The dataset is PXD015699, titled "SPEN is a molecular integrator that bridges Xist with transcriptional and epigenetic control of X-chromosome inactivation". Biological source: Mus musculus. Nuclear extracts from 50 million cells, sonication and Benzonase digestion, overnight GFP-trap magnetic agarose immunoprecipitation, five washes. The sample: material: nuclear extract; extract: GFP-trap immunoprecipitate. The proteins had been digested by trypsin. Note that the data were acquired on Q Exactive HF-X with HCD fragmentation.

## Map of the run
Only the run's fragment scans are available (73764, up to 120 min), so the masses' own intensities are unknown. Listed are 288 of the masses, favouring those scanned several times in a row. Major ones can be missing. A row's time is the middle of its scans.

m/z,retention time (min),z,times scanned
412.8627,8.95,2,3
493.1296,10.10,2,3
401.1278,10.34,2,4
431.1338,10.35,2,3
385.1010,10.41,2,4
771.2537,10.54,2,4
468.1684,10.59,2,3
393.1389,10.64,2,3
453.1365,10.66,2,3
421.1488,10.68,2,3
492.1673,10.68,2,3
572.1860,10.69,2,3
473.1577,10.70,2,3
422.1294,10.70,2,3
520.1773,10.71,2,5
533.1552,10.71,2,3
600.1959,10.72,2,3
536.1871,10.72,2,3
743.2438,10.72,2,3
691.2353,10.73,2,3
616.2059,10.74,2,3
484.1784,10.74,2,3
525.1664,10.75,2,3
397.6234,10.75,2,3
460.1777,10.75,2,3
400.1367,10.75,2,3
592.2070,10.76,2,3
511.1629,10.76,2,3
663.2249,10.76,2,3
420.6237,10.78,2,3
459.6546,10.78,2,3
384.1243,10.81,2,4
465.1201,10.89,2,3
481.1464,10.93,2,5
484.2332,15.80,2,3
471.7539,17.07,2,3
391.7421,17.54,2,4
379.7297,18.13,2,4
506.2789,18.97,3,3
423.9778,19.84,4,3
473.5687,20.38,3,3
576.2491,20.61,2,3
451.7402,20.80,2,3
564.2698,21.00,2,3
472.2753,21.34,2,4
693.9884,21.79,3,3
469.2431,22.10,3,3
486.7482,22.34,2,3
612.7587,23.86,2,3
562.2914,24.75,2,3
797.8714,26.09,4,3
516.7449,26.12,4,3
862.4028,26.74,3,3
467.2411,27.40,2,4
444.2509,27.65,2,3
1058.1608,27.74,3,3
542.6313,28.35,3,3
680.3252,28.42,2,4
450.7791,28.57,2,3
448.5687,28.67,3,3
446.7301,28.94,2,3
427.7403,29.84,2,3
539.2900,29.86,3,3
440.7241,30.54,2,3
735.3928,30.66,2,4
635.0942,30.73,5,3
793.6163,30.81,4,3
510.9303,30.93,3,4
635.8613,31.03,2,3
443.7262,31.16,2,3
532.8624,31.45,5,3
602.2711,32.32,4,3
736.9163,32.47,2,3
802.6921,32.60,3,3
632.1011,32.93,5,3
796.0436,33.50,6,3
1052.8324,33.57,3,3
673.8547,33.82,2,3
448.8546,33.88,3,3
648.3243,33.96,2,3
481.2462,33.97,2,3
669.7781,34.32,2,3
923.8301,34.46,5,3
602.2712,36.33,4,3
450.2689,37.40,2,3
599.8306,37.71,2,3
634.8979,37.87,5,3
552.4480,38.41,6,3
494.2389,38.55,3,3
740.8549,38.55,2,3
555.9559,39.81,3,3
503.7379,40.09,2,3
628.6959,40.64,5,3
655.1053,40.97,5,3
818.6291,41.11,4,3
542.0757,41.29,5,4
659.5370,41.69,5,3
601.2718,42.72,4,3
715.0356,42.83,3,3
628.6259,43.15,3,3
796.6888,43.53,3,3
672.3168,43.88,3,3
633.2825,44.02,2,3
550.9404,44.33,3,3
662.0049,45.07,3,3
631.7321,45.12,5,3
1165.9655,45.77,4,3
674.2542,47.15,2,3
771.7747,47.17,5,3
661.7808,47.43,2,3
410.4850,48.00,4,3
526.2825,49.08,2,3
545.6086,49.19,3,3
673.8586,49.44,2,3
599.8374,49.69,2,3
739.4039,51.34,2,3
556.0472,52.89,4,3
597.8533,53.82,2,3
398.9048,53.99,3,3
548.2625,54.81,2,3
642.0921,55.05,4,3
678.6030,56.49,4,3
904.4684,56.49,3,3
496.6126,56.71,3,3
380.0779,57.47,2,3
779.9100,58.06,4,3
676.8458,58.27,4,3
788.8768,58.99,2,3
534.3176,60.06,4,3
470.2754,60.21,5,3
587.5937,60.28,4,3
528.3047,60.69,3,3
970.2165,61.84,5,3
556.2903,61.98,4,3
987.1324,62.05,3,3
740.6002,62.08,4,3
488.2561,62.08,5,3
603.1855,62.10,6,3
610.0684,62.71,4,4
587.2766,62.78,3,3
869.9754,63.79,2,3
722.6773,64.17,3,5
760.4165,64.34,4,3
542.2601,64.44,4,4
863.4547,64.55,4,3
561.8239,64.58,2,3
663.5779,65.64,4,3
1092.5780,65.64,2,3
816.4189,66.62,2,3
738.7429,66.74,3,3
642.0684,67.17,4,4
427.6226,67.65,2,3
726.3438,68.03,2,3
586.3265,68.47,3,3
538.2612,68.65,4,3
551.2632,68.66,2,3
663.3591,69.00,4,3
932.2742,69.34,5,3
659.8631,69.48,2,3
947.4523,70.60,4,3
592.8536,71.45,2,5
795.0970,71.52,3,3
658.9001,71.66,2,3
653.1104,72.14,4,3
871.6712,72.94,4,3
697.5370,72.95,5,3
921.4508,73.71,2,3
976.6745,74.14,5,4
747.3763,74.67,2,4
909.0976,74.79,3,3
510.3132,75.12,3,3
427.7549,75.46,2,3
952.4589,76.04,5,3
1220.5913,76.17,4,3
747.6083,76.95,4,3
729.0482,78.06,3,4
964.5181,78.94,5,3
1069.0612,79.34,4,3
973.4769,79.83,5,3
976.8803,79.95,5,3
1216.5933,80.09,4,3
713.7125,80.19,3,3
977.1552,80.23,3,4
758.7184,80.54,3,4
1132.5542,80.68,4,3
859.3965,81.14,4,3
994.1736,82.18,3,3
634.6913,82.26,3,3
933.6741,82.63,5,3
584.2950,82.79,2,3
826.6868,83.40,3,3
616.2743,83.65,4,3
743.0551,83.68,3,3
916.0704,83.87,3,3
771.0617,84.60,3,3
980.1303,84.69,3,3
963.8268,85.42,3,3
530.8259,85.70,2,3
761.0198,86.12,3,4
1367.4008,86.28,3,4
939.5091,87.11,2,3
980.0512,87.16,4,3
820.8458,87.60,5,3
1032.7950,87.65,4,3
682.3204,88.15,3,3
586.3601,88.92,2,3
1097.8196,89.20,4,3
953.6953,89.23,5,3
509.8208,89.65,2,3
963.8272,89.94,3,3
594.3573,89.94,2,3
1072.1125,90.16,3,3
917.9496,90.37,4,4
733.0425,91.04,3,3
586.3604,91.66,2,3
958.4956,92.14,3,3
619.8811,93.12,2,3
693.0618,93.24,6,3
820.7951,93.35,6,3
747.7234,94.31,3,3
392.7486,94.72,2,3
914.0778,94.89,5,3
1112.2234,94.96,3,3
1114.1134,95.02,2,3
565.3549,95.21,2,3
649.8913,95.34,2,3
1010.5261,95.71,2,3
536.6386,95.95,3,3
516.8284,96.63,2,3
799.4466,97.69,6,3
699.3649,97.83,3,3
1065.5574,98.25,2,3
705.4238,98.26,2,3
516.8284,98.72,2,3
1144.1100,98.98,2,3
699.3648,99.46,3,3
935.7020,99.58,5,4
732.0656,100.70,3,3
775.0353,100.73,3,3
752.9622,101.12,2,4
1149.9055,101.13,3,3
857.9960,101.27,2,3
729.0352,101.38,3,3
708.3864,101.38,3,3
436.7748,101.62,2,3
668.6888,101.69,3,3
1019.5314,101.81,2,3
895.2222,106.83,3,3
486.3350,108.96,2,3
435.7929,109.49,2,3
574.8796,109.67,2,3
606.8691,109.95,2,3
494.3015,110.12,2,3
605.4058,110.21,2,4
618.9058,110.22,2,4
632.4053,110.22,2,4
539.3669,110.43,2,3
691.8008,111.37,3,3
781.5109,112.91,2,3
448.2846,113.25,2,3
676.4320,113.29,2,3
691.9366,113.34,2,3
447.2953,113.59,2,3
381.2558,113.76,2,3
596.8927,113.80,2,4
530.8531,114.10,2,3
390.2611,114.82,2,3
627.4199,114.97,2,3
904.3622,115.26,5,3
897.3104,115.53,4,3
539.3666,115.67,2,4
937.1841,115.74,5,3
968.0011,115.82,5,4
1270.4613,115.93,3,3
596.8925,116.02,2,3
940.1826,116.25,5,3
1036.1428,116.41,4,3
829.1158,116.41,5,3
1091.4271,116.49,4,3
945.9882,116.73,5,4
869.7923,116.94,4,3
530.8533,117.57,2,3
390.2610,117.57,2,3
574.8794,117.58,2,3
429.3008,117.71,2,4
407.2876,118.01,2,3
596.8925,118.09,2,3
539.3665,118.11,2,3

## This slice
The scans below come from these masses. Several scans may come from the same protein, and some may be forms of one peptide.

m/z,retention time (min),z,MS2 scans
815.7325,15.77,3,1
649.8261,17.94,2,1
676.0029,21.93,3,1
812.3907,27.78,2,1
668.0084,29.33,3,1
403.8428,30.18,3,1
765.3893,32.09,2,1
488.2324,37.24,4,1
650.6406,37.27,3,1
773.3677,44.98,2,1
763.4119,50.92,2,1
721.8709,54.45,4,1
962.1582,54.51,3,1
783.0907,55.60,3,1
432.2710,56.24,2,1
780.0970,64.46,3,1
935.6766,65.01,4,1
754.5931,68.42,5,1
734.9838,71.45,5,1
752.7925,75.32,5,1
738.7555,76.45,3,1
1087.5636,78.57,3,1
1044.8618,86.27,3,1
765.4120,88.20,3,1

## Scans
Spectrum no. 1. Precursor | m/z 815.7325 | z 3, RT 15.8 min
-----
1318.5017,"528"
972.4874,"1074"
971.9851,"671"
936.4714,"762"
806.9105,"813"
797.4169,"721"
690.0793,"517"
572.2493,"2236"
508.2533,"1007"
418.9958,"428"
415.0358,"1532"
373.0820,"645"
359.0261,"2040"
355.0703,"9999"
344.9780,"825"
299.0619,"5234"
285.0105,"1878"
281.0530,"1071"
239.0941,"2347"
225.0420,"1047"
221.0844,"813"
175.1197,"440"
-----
Matches: none found

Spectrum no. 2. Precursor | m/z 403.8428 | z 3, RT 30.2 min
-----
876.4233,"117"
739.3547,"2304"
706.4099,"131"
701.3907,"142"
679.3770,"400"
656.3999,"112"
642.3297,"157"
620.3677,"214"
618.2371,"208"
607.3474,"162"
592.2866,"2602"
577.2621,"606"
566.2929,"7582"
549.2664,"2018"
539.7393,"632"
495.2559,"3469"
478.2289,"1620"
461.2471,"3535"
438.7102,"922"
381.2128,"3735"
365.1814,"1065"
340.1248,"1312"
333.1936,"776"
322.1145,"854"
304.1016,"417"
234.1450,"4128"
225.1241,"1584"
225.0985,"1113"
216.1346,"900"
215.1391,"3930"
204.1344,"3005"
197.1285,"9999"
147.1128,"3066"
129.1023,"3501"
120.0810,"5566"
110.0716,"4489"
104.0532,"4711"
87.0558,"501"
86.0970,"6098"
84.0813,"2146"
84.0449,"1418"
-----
Matches:
1. MDSHFMGAASR [confident]
Peak annotations: 104.05 (immonium M), 110.07 (immonium H), 120.08 (immonium F), 322.11 (int(DSH-H2O)), 340.12 (int(DSH)), 438.71 (y8++), 461.25 (y5), 539.74 (y10++), 592.29 (y6), 618.24 (b5), 739.35 (y7), 876.42 (y8)
Probable co-eluting peptide: ELANFSK, charge 2, m/z 404.71; its peaks: 147.11 (y1), 234.15 (y2), 381.21 (y3), 495.26 (y4), 566.29 (y5), 679.38 (y6)

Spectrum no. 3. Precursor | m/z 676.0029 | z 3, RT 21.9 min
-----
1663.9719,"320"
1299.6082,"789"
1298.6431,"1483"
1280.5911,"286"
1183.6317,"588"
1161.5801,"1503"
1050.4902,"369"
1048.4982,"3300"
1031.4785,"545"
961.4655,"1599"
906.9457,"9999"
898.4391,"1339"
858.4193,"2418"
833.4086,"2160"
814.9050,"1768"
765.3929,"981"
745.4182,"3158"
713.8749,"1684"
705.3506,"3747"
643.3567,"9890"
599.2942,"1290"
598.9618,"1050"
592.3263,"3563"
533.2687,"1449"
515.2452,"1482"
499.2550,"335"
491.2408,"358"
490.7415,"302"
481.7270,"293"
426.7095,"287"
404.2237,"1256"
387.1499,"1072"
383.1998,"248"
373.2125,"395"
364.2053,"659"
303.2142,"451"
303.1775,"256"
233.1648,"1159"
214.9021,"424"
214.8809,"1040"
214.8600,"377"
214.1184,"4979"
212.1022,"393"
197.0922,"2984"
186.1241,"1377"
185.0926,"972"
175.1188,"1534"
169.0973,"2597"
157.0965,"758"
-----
Matches:
1. VNPSSDKHLSQQATETQR [confident]
Peak annotations: 157.10 (int(PS-CO)), 175.12 (y1), 185.09 (int(PS)), 186.12 (a2), 197.09 (b2-NH3), 212.10 (int(NP)), 214.12 (b2), 303.18 (y2), 387.15 (int(PSSD)), 404.22 (y3), 515.25 (int(PSSDK)), 533.27 (y4), 705.35 (y6), 713.87 (y12++), 814.91 (y14++), 833.41 (y7), 858.42 (y15++), 898.44 (y16-NH3++), 906.95 (y16++), 961.47 (y8), 1031.48 (y9-NH3), 1048.50 (y9), 1161.58 (y10), 1298.64 (y11)

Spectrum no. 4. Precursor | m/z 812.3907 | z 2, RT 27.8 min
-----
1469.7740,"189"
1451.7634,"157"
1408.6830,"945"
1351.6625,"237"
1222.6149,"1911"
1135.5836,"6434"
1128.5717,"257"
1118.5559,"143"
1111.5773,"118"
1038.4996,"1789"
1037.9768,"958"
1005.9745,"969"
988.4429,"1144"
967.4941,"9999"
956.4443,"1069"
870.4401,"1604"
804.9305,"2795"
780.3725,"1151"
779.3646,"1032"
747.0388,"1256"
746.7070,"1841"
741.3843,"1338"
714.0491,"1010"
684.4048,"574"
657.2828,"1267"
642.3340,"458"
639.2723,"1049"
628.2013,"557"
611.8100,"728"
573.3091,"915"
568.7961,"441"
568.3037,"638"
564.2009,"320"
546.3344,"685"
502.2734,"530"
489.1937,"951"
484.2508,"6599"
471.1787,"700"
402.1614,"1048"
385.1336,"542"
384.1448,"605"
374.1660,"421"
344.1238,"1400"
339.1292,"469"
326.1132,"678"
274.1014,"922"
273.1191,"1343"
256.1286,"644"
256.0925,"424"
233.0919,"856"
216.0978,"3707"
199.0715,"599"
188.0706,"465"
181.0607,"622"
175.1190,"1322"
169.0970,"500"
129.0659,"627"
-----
Matches:
1. SQGESPAPPAEAAQQR [confident]
Peak annotations: 169.10 (int(PA)), 175.12 (y1), 199.07 (b2-NH3), 216.10 (b2), 256.09 (b3-NH3), 256.13 (int(SPA)), 273.12 (b3), 274.10 (int(GES)), 374.17 (a4), 385.13 (b4-NH3), 402.16 (b4), 471.18 (b5-H2O), 484.25 (y9++), 489.19 (b5), 502.27 (y4), 573.31 (y5), 611.81 (y12++), 639.27 (b7-H2O), 657.28 (b7), 870.44 (y8), 967.49 (y9), 1118.56 (y11-NH3), 1135.58 (y11), 1222.61 (y12), 1351.66 (y13), 1408.68 (y14)

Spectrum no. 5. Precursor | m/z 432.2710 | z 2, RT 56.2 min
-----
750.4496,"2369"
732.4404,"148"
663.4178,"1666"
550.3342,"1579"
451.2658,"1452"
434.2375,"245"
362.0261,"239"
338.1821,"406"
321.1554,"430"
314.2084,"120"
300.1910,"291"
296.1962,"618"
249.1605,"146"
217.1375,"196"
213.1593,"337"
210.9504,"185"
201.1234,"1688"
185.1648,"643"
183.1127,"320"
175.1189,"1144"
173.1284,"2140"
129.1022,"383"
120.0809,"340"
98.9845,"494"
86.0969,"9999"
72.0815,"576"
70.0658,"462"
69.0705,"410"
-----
Matches:
1. ISLVLYR [confident]
Peak annotations: 72.08 (immonium V), 86.10 (immonium L/I), 173.13 (a2), 175.12 (y1), 183.11 (b2-H2O), 185.16 (int(LV-CO)), 201.12 (b2), 213.16 (int(LV)), 296.20 (b3-H2O), 300.19 (int(SLV)), 314.21 (b3), 321.16 (y2-NH3), 338.18 (y2), 434.24 (y3-NH3), 451.27 (y3), 550.33 (y4), 663.42 (y5), 732.44 (y6-H2O), 750.45 (y6)

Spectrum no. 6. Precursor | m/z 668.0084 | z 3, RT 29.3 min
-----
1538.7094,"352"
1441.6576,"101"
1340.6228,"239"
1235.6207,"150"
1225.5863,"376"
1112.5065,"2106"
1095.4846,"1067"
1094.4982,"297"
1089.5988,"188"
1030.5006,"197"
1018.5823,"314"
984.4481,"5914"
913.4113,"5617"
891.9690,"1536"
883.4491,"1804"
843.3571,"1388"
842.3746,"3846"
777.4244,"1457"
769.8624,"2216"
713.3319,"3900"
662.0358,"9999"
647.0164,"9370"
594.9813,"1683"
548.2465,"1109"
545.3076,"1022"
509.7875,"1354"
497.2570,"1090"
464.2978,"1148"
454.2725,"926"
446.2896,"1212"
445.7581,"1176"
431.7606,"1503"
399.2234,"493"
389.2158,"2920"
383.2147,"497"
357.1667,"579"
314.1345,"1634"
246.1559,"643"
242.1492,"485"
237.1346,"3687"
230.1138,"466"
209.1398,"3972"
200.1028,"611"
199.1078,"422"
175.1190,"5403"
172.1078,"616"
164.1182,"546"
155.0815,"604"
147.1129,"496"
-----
Matches:
1. HVKVPTDIQAAESENHAR [confident]
Peak annotations: 172.11 (int(QA-CO)), 175.12 (y1), 199.11 (int(PT)), 200.10 (int(QA)), 209.14 (a2), 237.13 (b2), 242.15 (int(IQ)), 246.16 (y2), 314.13 (int(PTD)), 357.17 (y6++), 383.21 (y3), 389.22 (b7++), 445.76 (b8++), 446.29 (b4-H2O), 464.30 (b4), 497.26 (y4), 509.79 (b9++), 545.31 (b10++), 548.25 (y10-NH3++), 713.33 (y6), 769.86 (y14++), 777.42 (b7), 842.37 (y7), 883.45 (y16++), 913.41 (y8), 984.45 (y9), 1089.60 (b10), 1094.50 (y10-H2O), 1095.48 (y10-NH3), 1112.51 (y10), 1225.59 (y11), 1340.62 (y12), 1441.66 (y13), 1538.71 (y14)

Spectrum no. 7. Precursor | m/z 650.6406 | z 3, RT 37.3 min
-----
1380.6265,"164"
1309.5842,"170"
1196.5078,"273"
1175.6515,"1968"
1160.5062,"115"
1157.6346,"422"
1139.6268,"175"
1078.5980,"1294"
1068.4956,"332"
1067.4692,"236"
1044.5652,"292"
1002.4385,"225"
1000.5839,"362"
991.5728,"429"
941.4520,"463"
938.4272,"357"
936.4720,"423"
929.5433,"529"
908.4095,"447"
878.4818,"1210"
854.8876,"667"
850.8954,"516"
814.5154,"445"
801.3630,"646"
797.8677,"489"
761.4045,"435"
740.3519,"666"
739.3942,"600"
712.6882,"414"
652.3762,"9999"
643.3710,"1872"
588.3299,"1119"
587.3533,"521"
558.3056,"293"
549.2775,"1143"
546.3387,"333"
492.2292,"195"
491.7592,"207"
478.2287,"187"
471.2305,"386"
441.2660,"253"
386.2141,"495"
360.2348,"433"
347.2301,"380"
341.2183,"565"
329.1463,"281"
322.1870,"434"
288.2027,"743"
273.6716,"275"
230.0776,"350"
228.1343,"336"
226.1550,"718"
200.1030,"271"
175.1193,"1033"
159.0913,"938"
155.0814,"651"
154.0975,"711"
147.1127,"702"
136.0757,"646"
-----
Matches:
1. GALNDVALEEHHDYPNR [confident]
Peak annotations: 136.08 (immonium Y), 175.12 (y1), 386.21 (y3), 549.28 (y4), 740.35 (y12++), 797.87 (y13++), 801.36 (y6), 854.89 (y14++), 938.43 (y7), 1067.47 (y8), 1196.51 (y9), 1309.58 (y10), 1380.63 (y11)

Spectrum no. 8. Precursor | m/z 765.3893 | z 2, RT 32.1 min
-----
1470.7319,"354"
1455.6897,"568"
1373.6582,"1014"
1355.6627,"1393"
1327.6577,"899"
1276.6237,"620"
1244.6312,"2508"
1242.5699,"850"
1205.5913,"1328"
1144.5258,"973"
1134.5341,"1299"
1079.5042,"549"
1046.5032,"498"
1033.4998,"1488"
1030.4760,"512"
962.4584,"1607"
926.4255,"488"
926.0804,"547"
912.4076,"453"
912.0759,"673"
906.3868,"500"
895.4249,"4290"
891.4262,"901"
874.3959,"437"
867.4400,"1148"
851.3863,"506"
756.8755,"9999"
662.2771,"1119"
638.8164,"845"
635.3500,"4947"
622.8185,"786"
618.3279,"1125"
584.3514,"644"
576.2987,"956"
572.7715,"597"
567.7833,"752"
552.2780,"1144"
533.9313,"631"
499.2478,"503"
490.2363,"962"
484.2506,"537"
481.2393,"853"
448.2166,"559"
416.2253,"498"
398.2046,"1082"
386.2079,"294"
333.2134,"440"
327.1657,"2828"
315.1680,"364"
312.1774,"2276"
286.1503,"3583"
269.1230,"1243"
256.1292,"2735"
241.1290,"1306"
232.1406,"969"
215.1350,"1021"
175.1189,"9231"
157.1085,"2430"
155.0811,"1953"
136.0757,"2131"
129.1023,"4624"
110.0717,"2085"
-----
Matches:
1. REPTGPQEPSYLR [confident]
Peak annotations: 136.08 (immonium Y), 155.08 (int(GP)), 157.11 (y1-H2O), 175.12 (y1), 256.13 (int(PTG)), 269.12 (b2-NH3), 286.15 (b2), 448.22 (b8++), 481.24 (int(PTGPQ)), 484.25 (b4), 618.33 (y5-NH3), 622.82 (y11++), 635.35 (y5), 756.88 (prec-NH3++), 895.42 (b8), 1079.50 (b10), 1242.57 (b11), 1244.63 (y11), 1327.66 (a12), 1355.66 (b12), 1373.66 (y12)

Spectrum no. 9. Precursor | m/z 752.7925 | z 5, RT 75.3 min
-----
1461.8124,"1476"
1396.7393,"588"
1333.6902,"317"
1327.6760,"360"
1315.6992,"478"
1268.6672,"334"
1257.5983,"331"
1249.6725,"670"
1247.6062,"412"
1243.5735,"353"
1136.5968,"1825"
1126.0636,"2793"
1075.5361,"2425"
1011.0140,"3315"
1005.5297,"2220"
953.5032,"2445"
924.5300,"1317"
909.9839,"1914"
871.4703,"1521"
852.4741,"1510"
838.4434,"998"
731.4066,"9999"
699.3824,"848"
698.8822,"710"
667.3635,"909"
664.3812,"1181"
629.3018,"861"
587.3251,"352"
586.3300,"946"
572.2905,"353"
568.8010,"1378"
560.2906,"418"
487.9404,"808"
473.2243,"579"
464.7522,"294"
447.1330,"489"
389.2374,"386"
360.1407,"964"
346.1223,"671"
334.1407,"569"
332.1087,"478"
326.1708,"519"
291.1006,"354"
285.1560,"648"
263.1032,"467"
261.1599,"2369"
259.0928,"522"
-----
Matches:
1. IFPKPNLNITEEITEDSDEIPSQFISRKELEK [fairly confident]
Peak annotations: 259.09 (int(EE)), 261.16 (b2), 332.11 (int(EDS)), 346.12 (int(TED)), 360.14 (int(TEE)), 389.24 (y3), 447.13 (int(EDSD)), 473.22 (int(ITEE)), 487.94 (y12+++), 664.38 (int(PKPNLN)), 698.88 (b12++), 699.38 (b12++ iso1), 731.41 (y12++), 852.47 (y14++), 909.98 (y15++), 924.53 (b8), 953.50 (y16++), 1011.01 (y17++), 1075.54 (y18++), 1126.06 (y19++), 1396.74 (b12), 1461.81 (y12)

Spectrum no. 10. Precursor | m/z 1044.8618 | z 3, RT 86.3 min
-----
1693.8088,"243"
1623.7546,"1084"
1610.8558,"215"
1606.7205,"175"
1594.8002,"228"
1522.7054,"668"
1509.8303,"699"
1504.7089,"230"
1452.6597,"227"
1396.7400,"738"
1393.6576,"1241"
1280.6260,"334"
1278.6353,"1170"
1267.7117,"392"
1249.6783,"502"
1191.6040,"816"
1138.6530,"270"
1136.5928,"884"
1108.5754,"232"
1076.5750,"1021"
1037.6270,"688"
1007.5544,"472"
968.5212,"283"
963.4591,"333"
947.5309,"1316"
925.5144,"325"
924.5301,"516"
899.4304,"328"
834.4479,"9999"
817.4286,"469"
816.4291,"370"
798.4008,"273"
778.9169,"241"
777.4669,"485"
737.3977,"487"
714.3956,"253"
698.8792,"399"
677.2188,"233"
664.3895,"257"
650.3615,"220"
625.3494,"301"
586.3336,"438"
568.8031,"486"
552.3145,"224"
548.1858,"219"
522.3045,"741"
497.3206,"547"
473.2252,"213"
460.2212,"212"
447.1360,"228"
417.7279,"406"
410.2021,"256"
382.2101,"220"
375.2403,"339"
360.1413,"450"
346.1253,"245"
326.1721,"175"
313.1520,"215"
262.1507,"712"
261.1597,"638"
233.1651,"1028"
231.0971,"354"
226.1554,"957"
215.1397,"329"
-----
Relative to scan 9, the neutral mass is about 627.36 Da lighter. Recurring here: scan 9's b2, b8, b12 and b12++. Shifted by that mass, divided by the ion's charge: that scan's y12 to 834.45 (y7 here), y12++ to 417.73 (y7++ here).
Matches:
1. IFPKPNLNITEEITEDSDEIPSQFISR [confident]
Peak annotations: 215.14 (int(IT)), 226.16 (int(PK)), 231.10 (int(TE)), 233.17 (a2), 261.16 (b2), 262.15 (y2), 313.15 (int(PSQ)), 346.13 (int(TED)), 360.14 (int(TEE)), 375.24 (y3), 417.73 (y7++), 447.14 (int(EDSD)), 460.22 (int(PSQF)), 473.23 (int(ITEE)), 522.30 (y4), 552.31 (int(PNLNI)), 625.35 (b11-H2O++), 650.36 (y5), 698.88 (b12++), 737.40 (y6), 816.43 (y7-H2O), 817.43 (y7-NH3), 834.45 (y7), 924.53 (b8), 947.53 (y8), 1037.63 (b9), 1076.58 (y9), 1138.65 (b10), 1191.60 (y10), 1267.71 (b11), 1278.64 (y11), 1393.66 (y12), 1396.74 (b12), 1504.71 (y13-H2O), 1509.83 (b13), 1522.71 (y13), 1606.72 (y14-NH3), 1623.75 (y14)

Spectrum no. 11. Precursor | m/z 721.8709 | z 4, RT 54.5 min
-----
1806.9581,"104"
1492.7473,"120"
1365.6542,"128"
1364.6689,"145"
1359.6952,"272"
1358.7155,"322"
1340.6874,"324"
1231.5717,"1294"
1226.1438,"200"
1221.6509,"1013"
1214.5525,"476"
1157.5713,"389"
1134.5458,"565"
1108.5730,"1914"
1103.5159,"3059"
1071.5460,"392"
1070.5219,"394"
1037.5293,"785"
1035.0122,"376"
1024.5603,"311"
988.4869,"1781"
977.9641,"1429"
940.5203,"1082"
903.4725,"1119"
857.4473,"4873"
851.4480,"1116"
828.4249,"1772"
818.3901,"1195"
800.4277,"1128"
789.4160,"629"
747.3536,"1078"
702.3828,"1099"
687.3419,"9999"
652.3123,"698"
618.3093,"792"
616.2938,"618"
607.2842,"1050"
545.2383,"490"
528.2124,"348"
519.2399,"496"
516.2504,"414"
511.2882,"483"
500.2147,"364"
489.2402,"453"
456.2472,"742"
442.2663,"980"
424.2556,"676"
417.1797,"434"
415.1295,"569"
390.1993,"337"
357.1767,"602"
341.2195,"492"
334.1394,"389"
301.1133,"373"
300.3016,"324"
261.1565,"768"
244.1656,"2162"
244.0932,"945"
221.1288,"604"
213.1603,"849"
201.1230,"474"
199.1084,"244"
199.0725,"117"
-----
Matches:
1. DAFTTNSTLKPNVHHLATFSPYPTPK [fairly confident]
Peak annotations: 244.17 (y2), 334.14 (b3), 417.18 (b4-H2O), 424.26 (y4-H2O), 442.27 (y4), 702.38 (y6), 789.42 (y7), 903.47 (y16++), 1037.53 (y9), 1108.57 (y10), 1221.65 (y11), 1340.69 (y12-H2O), 1358.72 (y12)

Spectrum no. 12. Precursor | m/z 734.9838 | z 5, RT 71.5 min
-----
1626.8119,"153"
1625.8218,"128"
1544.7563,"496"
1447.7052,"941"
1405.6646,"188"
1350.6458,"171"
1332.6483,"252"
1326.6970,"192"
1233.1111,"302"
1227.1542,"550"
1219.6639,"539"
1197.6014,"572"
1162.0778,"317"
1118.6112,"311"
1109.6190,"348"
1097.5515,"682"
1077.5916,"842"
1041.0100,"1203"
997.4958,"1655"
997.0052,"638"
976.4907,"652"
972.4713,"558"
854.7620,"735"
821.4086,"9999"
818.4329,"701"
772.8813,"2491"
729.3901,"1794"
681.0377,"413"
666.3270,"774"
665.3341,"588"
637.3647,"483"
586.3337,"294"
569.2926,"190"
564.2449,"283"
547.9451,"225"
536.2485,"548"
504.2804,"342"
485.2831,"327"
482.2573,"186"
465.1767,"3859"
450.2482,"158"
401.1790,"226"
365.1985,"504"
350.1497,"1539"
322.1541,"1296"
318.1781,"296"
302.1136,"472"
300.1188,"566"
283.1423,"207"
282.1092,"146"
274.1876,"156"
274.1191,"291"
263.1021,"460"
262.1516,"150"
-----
Matches:
1. IKDMLNIPSSASHSLHPVLLPSDVFDQPQSVGNK [tentative]
Peak annotations: 318.18 (y3), 365.20 (y7++), 504.28 (y5), 681.04 (b19+++), 729.39 (y7), 818.43 (b23+++), 972.47 (y9), 1077.59 (b20++), 1227.15 (b23++)

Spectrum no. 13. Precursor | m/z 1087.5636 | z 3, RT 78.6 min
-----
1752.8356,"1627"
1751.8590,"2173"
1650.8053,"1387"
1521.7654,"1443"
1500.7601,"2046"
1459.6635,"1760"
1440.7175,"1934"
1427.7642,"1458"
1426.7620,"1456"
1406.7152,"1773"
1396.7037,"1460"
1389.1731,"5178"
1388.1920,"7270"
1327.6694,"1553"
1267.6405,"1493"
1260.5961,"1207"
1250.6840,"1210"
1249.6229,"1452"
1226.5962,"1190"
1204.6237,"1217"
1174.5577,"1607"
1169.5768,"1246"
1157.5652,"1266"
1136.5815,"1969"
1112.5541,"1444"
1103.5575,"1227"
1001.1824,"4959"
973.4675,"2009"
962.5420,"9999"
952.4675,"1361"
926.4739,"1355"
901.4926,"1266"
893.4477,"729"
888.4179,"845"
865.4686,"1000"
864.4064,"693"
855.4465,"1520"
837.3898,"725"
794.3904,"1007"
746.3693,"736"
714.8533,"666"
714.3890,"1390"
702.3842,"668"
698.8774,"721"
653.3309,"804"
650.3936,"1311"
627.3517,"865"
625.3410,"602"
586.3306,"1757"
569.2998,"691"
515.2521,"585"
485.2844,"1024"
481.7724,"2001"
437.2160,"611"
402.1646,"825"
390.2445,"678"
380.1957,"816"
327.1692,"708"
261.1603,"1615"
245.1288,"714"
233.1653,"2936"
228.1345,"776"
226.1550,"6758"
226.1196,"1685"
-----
Compared with scan 10, the neutral mass is about 128.11 Da heavier. Recurring here: scan 10's b2 and b12++. Moved by the same mass, divided by the ion's charge: that scan's y7 to 962.54 (y8 here), y7++ to 481.77 (y8++ here), y11 to 1406.72 (y12 here), y12 to 1521.77 (y13 here), y13 to 1650.81 (y14 here).
Matches:
1. IFPKPNLNITEEITEDSDEIPSQFISRK [fairly confident]
Peak annotations: 233.17 (a2), 261.16 (b2), 390.24 (y3), 481.77 (y8++), 625.34 (b11-H2O++), 650.39 (y5), 698.88 (b12++), 962.54 (y8), 1112.55 (y19++), 1250.68 (b11-NH3), 1388.19 (y24++), 1406.72 (y12), 1500.76 (y26++), 1521.77 (y13), 1650.81 (y14), 1751.86 (y15)

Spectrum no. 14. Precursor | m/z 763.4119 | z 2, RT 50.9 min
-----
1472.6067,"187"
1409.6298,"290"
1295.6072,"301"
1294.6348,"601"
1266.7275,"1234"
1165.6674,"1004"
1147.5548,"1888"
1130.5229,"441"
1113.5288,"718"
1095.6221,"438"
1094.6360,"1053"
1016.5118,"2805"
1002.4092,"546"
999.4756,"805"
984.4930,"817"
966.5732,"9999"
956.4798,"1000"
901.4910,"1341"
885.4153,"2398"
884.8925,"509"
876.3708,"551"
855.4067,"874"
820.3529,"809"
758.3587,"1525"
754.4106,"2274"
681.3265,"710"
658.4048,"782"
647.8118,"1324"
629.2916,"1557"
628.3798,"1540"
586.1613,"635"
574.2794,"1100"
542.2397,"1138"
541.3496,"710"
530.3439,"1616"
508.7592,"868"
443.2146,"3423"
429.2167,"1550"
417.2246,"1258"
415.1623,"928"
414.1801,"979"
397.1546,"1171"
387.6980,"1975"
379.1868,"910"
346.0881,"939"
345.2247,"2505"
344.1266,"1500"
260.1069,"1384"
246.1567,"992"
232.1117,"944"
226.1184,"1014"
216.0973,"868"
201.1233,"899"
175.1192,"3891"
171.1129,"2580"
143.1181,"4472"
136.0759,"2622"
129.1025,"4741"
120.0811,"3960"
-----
Matches:
1. QMTAQPQLSGPVIR [confident]
Peak annotations: 175.12 (y1), 232.11 (a2), 260.11 (b2), 344.13 (b3-NH3), 414.18 (b4-H2O), 415.16 (b4-NH3), 541.35 (y5), 542.24 (b5-H2O), 628.38 (y6), 754.41 (prec-H2O++), 966.57 (y9), 1094.64 (y10), 1165.67 (y11), 1266.73 (y12)
Probable co-eluting peptide: VAPYRPDQQVEEDDDFMDENQGKGIR, charge 4, m/z 763.60; its peaks: 171.11 (b2), 345.22 (y3), 530.34 (y5), 658.40 (y6), 901.49 (y8), 1016.51 (y9), 1147.55 (y10)

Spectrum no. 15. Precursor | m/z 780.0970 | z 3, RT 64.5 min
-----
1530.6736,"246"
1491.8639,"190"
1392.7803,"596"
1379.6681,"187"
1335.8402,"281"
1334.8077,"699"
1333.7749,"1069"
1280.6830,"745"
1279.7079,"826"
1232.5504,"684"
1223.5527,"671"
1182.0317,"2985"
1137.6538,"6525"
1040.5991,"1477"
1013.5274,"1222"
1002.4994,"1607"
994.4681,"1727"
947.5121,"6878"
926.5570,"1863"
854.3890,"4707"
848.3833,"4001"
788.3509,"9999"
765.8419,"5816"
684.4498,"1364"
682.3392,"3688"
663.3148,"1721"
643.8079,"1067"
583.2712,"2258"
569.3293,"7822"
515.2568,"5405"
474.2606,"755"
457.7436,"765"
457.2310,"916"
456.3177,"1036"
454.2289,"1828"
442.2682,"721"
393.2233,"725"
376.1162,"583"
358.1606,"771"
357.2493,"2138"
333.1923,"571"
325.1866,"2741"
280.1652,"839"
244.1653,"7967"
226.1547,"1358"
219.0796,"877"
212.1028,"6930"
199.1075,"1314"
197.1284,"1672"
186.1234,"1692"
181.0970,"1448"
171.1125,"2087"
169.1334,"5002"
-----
Matches:
1. ALKEANGYVLFGKPMVVQFAR [fairly confident]
Peak annotations: 393.22 (y3), 442.27 (b4), 474.26 (y8++), 947.51 (y8), 1013.53 (y18++), 1279.71 (y11), 1392.78 (y12), 1491.86 (y13)

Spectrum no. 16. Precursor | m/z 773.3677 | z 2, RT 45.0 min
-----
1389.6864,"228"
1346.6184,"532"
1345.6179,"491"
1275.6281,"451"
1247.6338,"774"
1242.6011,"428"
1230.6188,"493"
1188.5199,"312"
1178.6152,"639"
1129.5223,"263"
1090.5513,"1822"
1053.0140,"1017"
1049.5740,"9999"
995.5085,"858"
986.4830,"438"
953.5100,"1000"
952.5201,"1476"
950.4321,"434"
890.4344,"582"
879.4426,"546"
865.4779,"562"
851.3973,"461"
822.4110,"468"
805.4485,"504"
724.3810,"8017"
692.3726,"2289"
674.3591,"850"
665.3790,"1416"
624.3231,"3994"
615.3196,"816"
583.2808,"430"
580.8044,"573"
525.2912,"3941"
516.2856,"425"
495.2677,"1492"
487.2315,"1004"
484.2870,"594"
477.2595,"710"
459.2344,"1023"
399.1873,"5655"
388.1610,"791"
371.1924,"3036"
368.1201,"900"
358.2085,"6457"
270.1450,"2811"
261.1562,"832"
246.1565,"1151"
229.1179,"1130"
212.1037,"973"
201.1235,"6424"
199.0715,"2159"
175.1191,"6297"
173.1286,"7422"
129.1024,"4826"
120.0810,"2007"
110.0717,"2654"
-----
Matches:
1. TVS[Phospho]EPSLSGLHPNK [confident]
Peak annotations: 110.07 (immonium H), 129.10 (y1-H2O), 173.13 (a2), 201.12 (b2), 212.10 (int(PN)), 261.16 (y2), 270.15 (b3-H3PO4), 358.21 (y3), 368.12 (b3), 399.19 (b4-H3PO4), 477.26 (y4-H2O), 495.27 (y4), 516.29 (y10-H2O++), 525.29 (y10++), 580.80 (y11-H2O++), 624.32 (y12-H3PO4++), 665.38 (y6), 724.38 (prec-H3PO4++), 952.52 (y9), 1049.57 (y10), 1090.55 (b11-H3PO4), 1178.62 (y11), 1188.52 (b11), 1247.63 (y12-H3PO4), 1345.62 (y12), 1346.62 (y12 iso1)

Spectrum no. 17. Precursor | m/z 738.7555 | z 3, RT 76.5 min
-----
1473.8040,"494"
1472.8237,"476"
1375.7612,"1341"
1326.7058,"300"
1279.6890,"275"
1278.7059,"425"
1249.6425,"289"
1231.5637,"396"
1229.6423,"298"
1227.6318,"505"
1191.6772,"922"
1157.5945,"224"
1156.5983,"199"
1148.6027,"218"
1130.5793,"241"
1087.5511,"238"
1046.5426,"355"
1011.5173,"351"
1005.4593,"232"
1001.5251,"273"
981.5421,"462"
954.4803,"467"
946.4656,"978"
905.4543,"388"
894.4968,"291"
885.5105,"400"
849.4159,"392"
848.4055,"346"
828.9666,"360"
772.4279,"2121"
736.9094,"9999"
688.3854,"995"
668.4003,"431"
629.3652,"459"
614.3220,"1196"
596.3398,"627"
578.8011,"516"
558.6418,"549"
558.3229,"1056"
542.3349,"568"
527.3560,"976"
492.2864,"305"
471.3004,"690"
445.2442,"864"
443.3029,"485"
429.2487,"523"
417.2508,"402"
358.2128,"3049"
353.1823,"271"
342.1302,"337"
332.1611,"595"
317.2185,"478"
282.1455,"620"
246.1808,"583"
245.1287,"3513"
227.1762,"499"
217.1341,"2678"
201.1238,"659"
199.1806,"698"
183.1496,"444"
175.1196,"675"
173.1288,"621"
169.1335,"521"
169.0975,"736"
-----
Matches:
1. LSPFLIAPPSPISHTEPLAVK [confident]
Peak annotations: 169.10 (int(AP)), 173.13 (a2), 199.18 (int(LI-CO)), 201.12 (b2), 217.13 (int(PF-CO)), 227.18 (int(LI)), 245.13 (int(PF)), 246.18 (y2), 282.15 (int(PPS)), 317.22 (y3), 332.16 (int(SPF)), 353.18 (int(APPS)), 358.21 (int(PFL)), 417.25 (a4), 445.24 (b4), 471.30 (int(PFLI)), 527.36 (y5), 542.33 (int(PFLIA)), 558.32 (b5), 596.34 (y11++), 688.39 (y13++), 736.91 (y14++), 772.43 (y15++), 828.97 (y16++), 885.51 (y17++), 894.50 (y8), 981.54 (y9), 1191.68 (y11), 1278.71 (y12), 1375.76 (y13), 1472.82 (y14)

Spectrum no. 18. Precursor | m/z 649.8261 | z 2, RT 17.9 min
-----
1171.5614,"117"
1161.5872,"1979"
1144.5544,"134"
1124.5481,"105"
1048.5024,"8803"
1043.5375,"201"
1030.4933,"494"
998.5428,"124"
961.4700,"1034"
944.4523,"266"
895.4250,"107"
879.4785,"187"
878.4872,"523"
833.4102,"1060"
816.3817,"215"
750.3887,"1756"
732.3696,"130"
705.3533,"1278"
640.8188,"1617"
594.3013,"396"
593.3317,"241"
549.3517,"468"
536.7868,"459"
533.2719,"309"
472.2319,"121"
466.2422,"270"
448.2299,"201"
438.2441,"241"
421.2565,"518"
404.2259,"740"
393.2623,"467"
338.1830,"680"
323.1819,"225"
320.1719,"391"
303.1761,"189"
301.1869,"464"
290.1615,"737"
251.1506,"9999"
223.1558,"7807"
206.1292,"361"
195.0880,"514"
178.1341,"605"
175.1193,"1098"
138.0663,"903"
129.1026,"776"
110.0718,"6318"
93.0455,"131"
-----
Compared with scan 3, this peptide measures about 727.35 Da lighter. The peaks in common include scan 3's y2, y3, y4, y6, y7, y8, y9 and y10.
Matches:
1. HLSQQATETQR [confident]
Peak annotations: 110.07 (immonium H), 175.12 (y1), 223.16 (a2), 251.15 (b2), 303.18 (y2), 320.17 (b3-H2O), 338.18 (b3), 404.23 (y3), 438.24 (a4), 448.23 (b4-H2O), 466.24 (b4), 472.23 (y8-H2O++), 533.27 (y4), 594.30 (b5), 640.82 (prec-H2O++), 705.35 (y6), 816.38 (y7-NH3), 833.41 (y7), 895.43 (b8), 944.45 (y8-NH3), 961.47 (y8), 1030.49 (y9-H2O), 1048.50 (y9), 1144.55 (y10-NH3), 1161.59 (y10)

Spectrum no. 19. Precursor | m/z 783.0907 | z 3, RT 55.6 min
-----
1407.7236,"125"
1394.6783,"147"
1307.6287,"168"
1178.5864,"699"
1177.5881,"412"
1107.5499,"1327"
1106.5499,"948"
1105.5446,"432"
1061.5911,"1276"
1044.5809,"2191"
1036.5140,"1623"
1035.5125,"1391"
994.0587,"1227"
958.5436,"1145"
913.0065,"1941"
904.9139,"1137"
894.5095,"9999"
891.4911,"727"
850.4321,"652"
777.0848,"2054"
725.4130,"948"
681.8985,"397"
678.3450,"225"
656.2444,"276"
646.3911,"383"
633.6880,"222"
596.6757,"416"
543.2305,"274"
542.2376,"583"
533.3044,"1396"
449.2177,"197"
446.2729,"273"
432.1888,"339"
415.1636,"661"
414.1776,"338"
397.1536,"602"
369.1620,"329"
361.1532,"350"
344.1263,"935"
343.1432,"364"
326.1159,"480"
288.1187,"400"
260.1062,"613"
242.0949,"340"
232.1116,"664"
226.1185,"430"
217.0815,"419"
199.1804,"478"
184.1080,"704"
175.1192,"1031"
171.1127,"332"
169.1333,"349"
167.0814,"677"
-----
Matches:
1. QMTAQPQLSGPVIRQPPTLQ[Deamidated]R [tentative]
2. QMTAQPQLSGPVIRQ[Deamidated]PPTLQR [tentative]
Peak annotations (best match): 175.12 (y1), 226.12 (int(QP)), 232.11 (a2), 242.09 (b2-H2O), 260.11 (b2), 343.14 (b3-H2O), 344.13 (b3-NH3), 361.15 (b3), 414.18 (b4-H2O), 415.16 (b4-NH3), 432.19 (b4), 542.24 (b5-H2O), 681.90 (y12++), 725.41 (y13++), 777.08 (prec-H2O+++), 894.51 (y16++), 958.54 (y17++), 994.06 (y18++), 1044.58 (y19++)

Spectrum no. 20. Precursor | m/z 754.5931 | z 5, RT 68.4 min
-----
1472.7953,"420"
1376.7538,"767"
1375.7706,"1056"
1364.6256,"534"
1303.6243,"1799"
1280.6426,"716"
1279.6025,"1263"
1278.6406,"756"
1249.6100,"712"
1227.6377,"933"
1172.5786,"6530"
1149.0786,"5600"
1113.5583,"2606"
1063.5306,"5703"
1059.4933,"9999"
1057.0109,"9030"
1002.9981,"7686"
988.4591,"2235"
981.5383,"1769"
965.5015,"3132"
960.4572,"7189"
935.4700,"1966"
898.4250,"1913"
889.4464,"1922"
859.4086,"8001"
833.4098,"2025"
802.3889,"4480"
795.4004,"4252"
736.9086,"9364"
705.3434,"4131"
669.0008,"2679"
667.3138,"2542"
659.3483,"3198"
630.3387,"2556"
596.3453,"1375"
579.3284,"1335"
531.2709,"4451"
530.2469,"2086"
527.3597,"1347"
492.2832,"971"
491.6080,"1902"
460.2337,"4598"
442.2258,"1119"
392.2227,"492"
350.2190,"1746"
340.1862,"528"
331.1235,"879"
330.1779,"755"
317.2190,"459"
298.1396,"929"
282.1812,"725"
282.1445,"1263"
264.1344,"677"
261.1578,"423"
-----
Compared with scan 17, the neutral mass is about 1554.68 Da heavier. Shared peaks include that scan's y3, y5, y9, y11++, y13, y14 and y14++.
Matches:
1. [Acetyl]-MEQDRTTHAEGTRLSPFLIAPPSPISHTEPLAVK [fairly confident]
Peak annotations: 264.13 (int(PPS-H2O)), 282.14 (int(PPS)), 282.18 (int(IAP)), 317.22 (y3), 340.19 (int(EPL)), 491.61 (y14+++), 492.28 (int(PPSPI)), 527.36 (y5), 596.35 (y11++), 667.31 (b17+++), 736.91 (y14++), 981.54 (y9), 1057.01 (b18++), 1113.56 (b19++), 1149.08 (b20++), 1280.64 (b23-H2O++), 1375.77 (y13), 1472.80 (y14)

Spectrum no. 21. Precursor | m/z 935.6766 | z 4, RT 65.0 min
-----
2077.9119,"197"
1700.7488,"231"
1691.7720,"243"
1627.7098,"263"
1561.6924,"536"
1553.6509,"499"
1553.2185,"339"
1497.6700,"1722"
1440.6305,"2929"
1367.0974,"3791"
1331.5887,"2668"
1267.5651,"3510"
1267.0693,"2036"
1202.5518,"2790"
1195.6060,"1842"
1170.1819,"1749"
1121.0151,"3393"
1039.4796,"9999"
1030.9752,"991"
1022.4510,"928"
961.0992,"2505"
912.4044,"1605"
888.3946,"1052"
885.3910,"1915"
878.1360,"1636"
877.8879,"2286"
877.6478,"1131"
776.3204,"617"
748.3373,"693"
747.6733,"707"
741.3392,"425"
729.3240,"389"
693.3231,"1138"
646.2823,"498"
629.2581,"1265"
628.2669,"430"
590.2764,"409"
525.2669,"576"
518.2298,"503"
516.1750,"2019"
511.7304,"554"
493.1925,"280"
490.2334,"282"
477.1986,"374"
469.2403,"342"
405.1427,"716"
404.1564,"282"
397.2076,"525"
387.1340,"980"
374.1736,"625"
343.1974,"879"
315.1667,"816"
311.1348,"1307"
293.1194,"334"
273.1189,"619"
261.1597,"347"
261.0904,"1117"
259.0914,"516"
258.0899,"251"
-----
Matches:
1. TIQGSMELFAEEYYPSSDRNLQASHGSSEQYSK [fairly confident]
Peak annotations: 259.09 (int(EE)), 261.09 (int(ME)), 261.16 (int(LF)), 273.12 (int(QGS)), 343.20 (b3), 374.17 (int(MEL)), 397.21 (y3), 404.16 (int(QGSM)), 405.14 (int(GSME)), 469.24 (b5-H2O), 477.20 (int(FAEE)), 493.19 (int(AEEY)), 511.73 (y9++), 525.27 (y4), 646.28 (y12-NH3++), 693.32 (y19+++), 729.32 (b7-H2O), 741.34 (y6), 747.67 (y20+++), 885.39 (y8), 1022.45 (y9), 1030.98 (y19-NH3++), 1039.48 (y19++), 1121.02 (y20++), 1202.55 (y21++), 1267.07 (y22++), 1267.57 (y22++ iso1), 1331.59 (y23++), 1367.10 (y24++), 1440.63 (y25++), 1561.69 (y27++), 2077.91 (y19)

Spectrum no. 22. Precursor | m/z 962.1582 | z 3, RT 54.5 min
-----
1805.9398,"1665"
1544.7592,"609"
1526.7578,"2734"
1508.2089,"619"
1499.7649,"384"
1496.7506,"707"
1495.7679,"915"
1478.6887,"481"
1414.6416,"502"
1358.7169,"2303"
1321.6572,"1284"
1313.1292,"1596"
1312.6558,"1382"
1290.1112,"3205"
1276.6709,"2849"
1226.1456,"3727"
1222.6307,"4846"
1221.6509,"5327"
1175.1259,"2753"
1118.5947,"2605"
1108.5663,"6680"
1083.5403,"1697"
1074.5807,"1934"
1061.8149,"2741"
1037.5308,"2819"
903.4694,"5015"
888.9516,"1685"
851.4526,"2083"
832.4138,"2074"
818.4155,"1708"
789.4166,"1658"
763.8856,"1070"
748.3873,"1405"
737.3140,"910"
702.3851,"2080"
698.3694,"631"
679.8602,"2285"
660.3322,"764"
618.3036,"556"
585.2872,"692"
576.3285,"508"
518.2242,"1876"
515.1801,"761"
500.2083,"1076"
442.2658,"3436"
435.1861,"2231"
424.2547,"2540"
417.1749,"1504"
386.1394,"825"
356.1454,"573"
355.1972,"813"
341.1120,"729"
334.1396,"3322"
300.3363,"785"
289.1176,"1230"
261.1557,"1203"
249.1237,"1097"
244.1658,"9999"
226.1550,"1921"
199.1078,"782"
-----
Same neutral mass as scan 11, in a different charge state and at about the same time. The peaks in common include that scan's y4, y6, y7, y9, y10, y11, y12 and y16++.
Matches:
1. DAFTTNSTLKPNVHHLATFSPYPTPK [confident]
Peak annotations: 199.11 (int(PT)), 226.16 (y2-H2O), 244.17 (y2), 249.12 (int(FT)), 334.14 (b3), 417.17 (b4-H2O), 424.25 (y4-H2O), 435.19 (b4), 442.27 (y4), 518.22 (b5-H2O), 585.29 (int(PNVHH)), 679.86 (y12++), 698.37 (int(PNVHHL)), 702.39 (y6), 737.31 (b7), 748.39 (y13++), 763.89 (b14++), 789.42 (y7), 832.41 (b15++), 888.95 (b16++), 903.47 (y16++), 1037.53 (y9), 1074.58 (y19++), 1083.54 (b20-NH3++), 1108.57 (y10), 1175.13 (y21++), 1221.65 (y11), 1312.66 (b24-NH3++), 1358.72 (y12), 1495.77 (y13), 1526.76 (b14), 1805.94 (y16)

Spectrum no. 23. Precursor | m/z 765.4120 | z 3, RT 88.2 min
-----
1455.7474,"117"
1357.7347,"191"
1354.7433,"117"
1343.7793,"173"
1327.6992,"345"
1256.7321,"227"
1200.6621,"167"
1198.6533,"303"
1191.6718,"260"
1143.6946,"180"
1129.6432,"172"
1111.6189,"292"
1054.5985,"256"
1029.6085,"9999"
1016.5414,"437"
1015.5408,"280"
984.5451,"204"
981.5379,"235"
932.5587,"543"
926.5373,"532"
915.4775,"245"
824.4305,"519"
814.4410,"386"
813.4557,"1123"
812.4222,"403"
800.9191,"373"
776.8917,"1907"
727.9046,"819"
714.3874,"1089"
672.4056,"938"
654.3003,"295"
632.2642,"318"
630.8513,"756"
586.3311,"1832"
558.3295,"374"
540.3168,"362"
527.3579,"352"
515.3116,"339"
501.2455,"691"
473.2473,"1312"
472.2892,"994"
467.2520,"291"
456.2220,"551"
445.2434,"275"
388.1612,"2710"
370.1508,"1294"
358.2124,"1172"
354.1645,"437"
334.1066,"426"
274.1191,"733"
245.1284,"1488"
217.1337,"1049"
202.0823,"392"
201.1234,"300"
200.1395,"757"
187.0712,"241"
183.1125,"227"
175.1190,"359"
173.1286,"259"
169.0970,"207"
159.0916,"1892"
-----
Compared with scan 17, the neutral mass is about 79.97 Da heavier. The peaks in common include that scan's b2, b4, b5, y5, y9 and y11. Shifted by that mass, divided by the ion's charge: scan 17's y13 to 1455.75, y14++ to 776.89, y15++ to 812.42.
Matches:
1. LSPFLIAPPS[Phospho]PISHTEPLAVK [confident]
Peak annotations: 173.13 (a2), 183.11 (b2-H2O), 201.12 (b2), 445.24 (b4), 527.36 (y5), 540.32 (b5-H2O), 558.33 (b5), 630.85 (y12-H3PO4++), 727.90 (y14-H3PO4++), 776.89 (y14++), 812.42 (y15++), 981.54 (y9), 1191.67 (y11), 1357.73 (y13-H3PO4), 1455.75 (y13)

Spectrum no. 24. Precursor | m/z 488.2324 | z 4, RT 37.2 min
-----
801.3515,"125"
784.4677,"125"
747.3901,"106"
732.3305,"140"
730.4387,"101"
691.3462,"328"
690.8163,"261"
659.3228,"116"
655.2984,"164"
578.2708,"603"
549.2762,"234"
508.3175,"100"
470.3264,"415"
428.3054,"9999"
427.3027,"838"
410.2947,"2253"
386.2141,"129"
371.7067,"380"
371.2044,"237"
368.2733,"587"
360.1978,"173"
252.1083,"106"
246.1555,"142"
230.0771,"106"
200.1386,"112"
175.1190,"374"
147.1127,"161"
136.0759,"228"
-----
The same neutral mass as scan 7, in a different charge state and at about the same time. Shared peaks include that scan's y1, y3 and y4.
Matches:
1. GALNDVALEEHHDYPNR [fairly confident]
Peak annotations: 136.08 (immonium Y), 175.12 (y1), 386.21 (y3), 549.28 (y4), 655.30 (y10++), 690.82 (y11++)

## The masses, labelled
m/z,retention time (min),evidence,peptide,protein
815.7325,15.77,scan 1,unknown,-
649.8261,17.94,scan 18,HLSQQATETQR,Tet2
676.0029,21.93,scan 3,VNPSSDKHLSQQATETQR,Tet2
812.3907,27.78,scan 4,SQGESPAPPAEAAQQR,Tet2
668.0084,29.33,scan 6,HVKVPTDIQAAESENHAR,Tet2
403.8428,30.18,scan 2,MDSHFMGAASR,Tet2
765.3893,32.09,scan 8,REPTGPQEPSYLR,Tet2
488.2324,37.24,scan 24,GALNDVALEEHHDYPNR,Tet2
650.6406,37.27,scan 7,GALNDVALEEHHDYPNR,Tet2
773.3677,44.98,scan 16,TVS[Phospho]EPSLSGLHPNK,Tet2
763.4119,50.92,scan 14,QMTAQPQLSGPVIR,Tet2
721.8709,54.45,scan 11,DAFTTNSTLKPNVHHLATFSPYPTPK,Tet2
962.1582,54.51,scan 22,DAFTTNSTLKPNVHHLATFSPYPTPK,Tet2
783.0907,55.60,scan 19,QMTAQPQLSGPVIRQPPTLQ[Deamidated]R (site uncertain),Tet2
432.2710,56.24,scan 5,ISLVLYR,Tet2
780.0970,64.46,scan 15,ALKEANGYVLFGKPMVVQFAR,Rnpc3
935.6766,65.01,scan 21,TIQGSMELFAEEYYPSSDRNLQASHGSSEQYSK,Tet2
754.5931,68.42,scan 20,[Acetyl]-MEQDRTTHAEGTRLSPFLIAPPSPISHTEPLAVK,Tet2
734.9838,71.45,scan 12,IKDMLNIPSSASHSLHPVLLPSDVFDQPQSVGNK (uncertain),"Rnpc3, if the peptide is right"
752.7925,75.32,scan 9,IFPKPNLNITEEITEDSDEIPSQFISRKELEK,Rnpc3
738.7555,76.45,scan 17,LSPFLIAPPSPISHTEPLAVK,Tet2
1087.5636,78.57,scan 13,IFPKPNLNITEEITEDSDEIPSQFISRK,Rnpc3
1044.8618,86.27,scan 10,IFPKPNLNITEEITEDSDEIPSQFISR,Rnpc3
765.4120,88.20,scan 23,LSPFLIAPPS[Phospho]PISHTEPLAVK,Tet2

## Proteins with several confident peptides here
- Scans 2, 3, 4, 5, 6, 7, 8, 11, 14, 16, 17, 18, 19, 20, 21, 22, 23 and 24: 15 peptides of Methylcytosine dioxygenase TET2 (Tet2, Q4JK59). These scans cover residues 1-34, 95-108, 323-355, 402-418, 647-664, 850-865, 998-1015, 1426-1446, 1628-1664, 1811-1817 and 1864-1876 of its 1912 residues.
- Scans 9, 10, 13 and 15: 4 peptides of RNA-binding region-containing protein 3 (Rnpc3, Q3UZ01). These scans cover residues 363-394 and 480-500 of its 514 residues. Scan 12 may belong here too.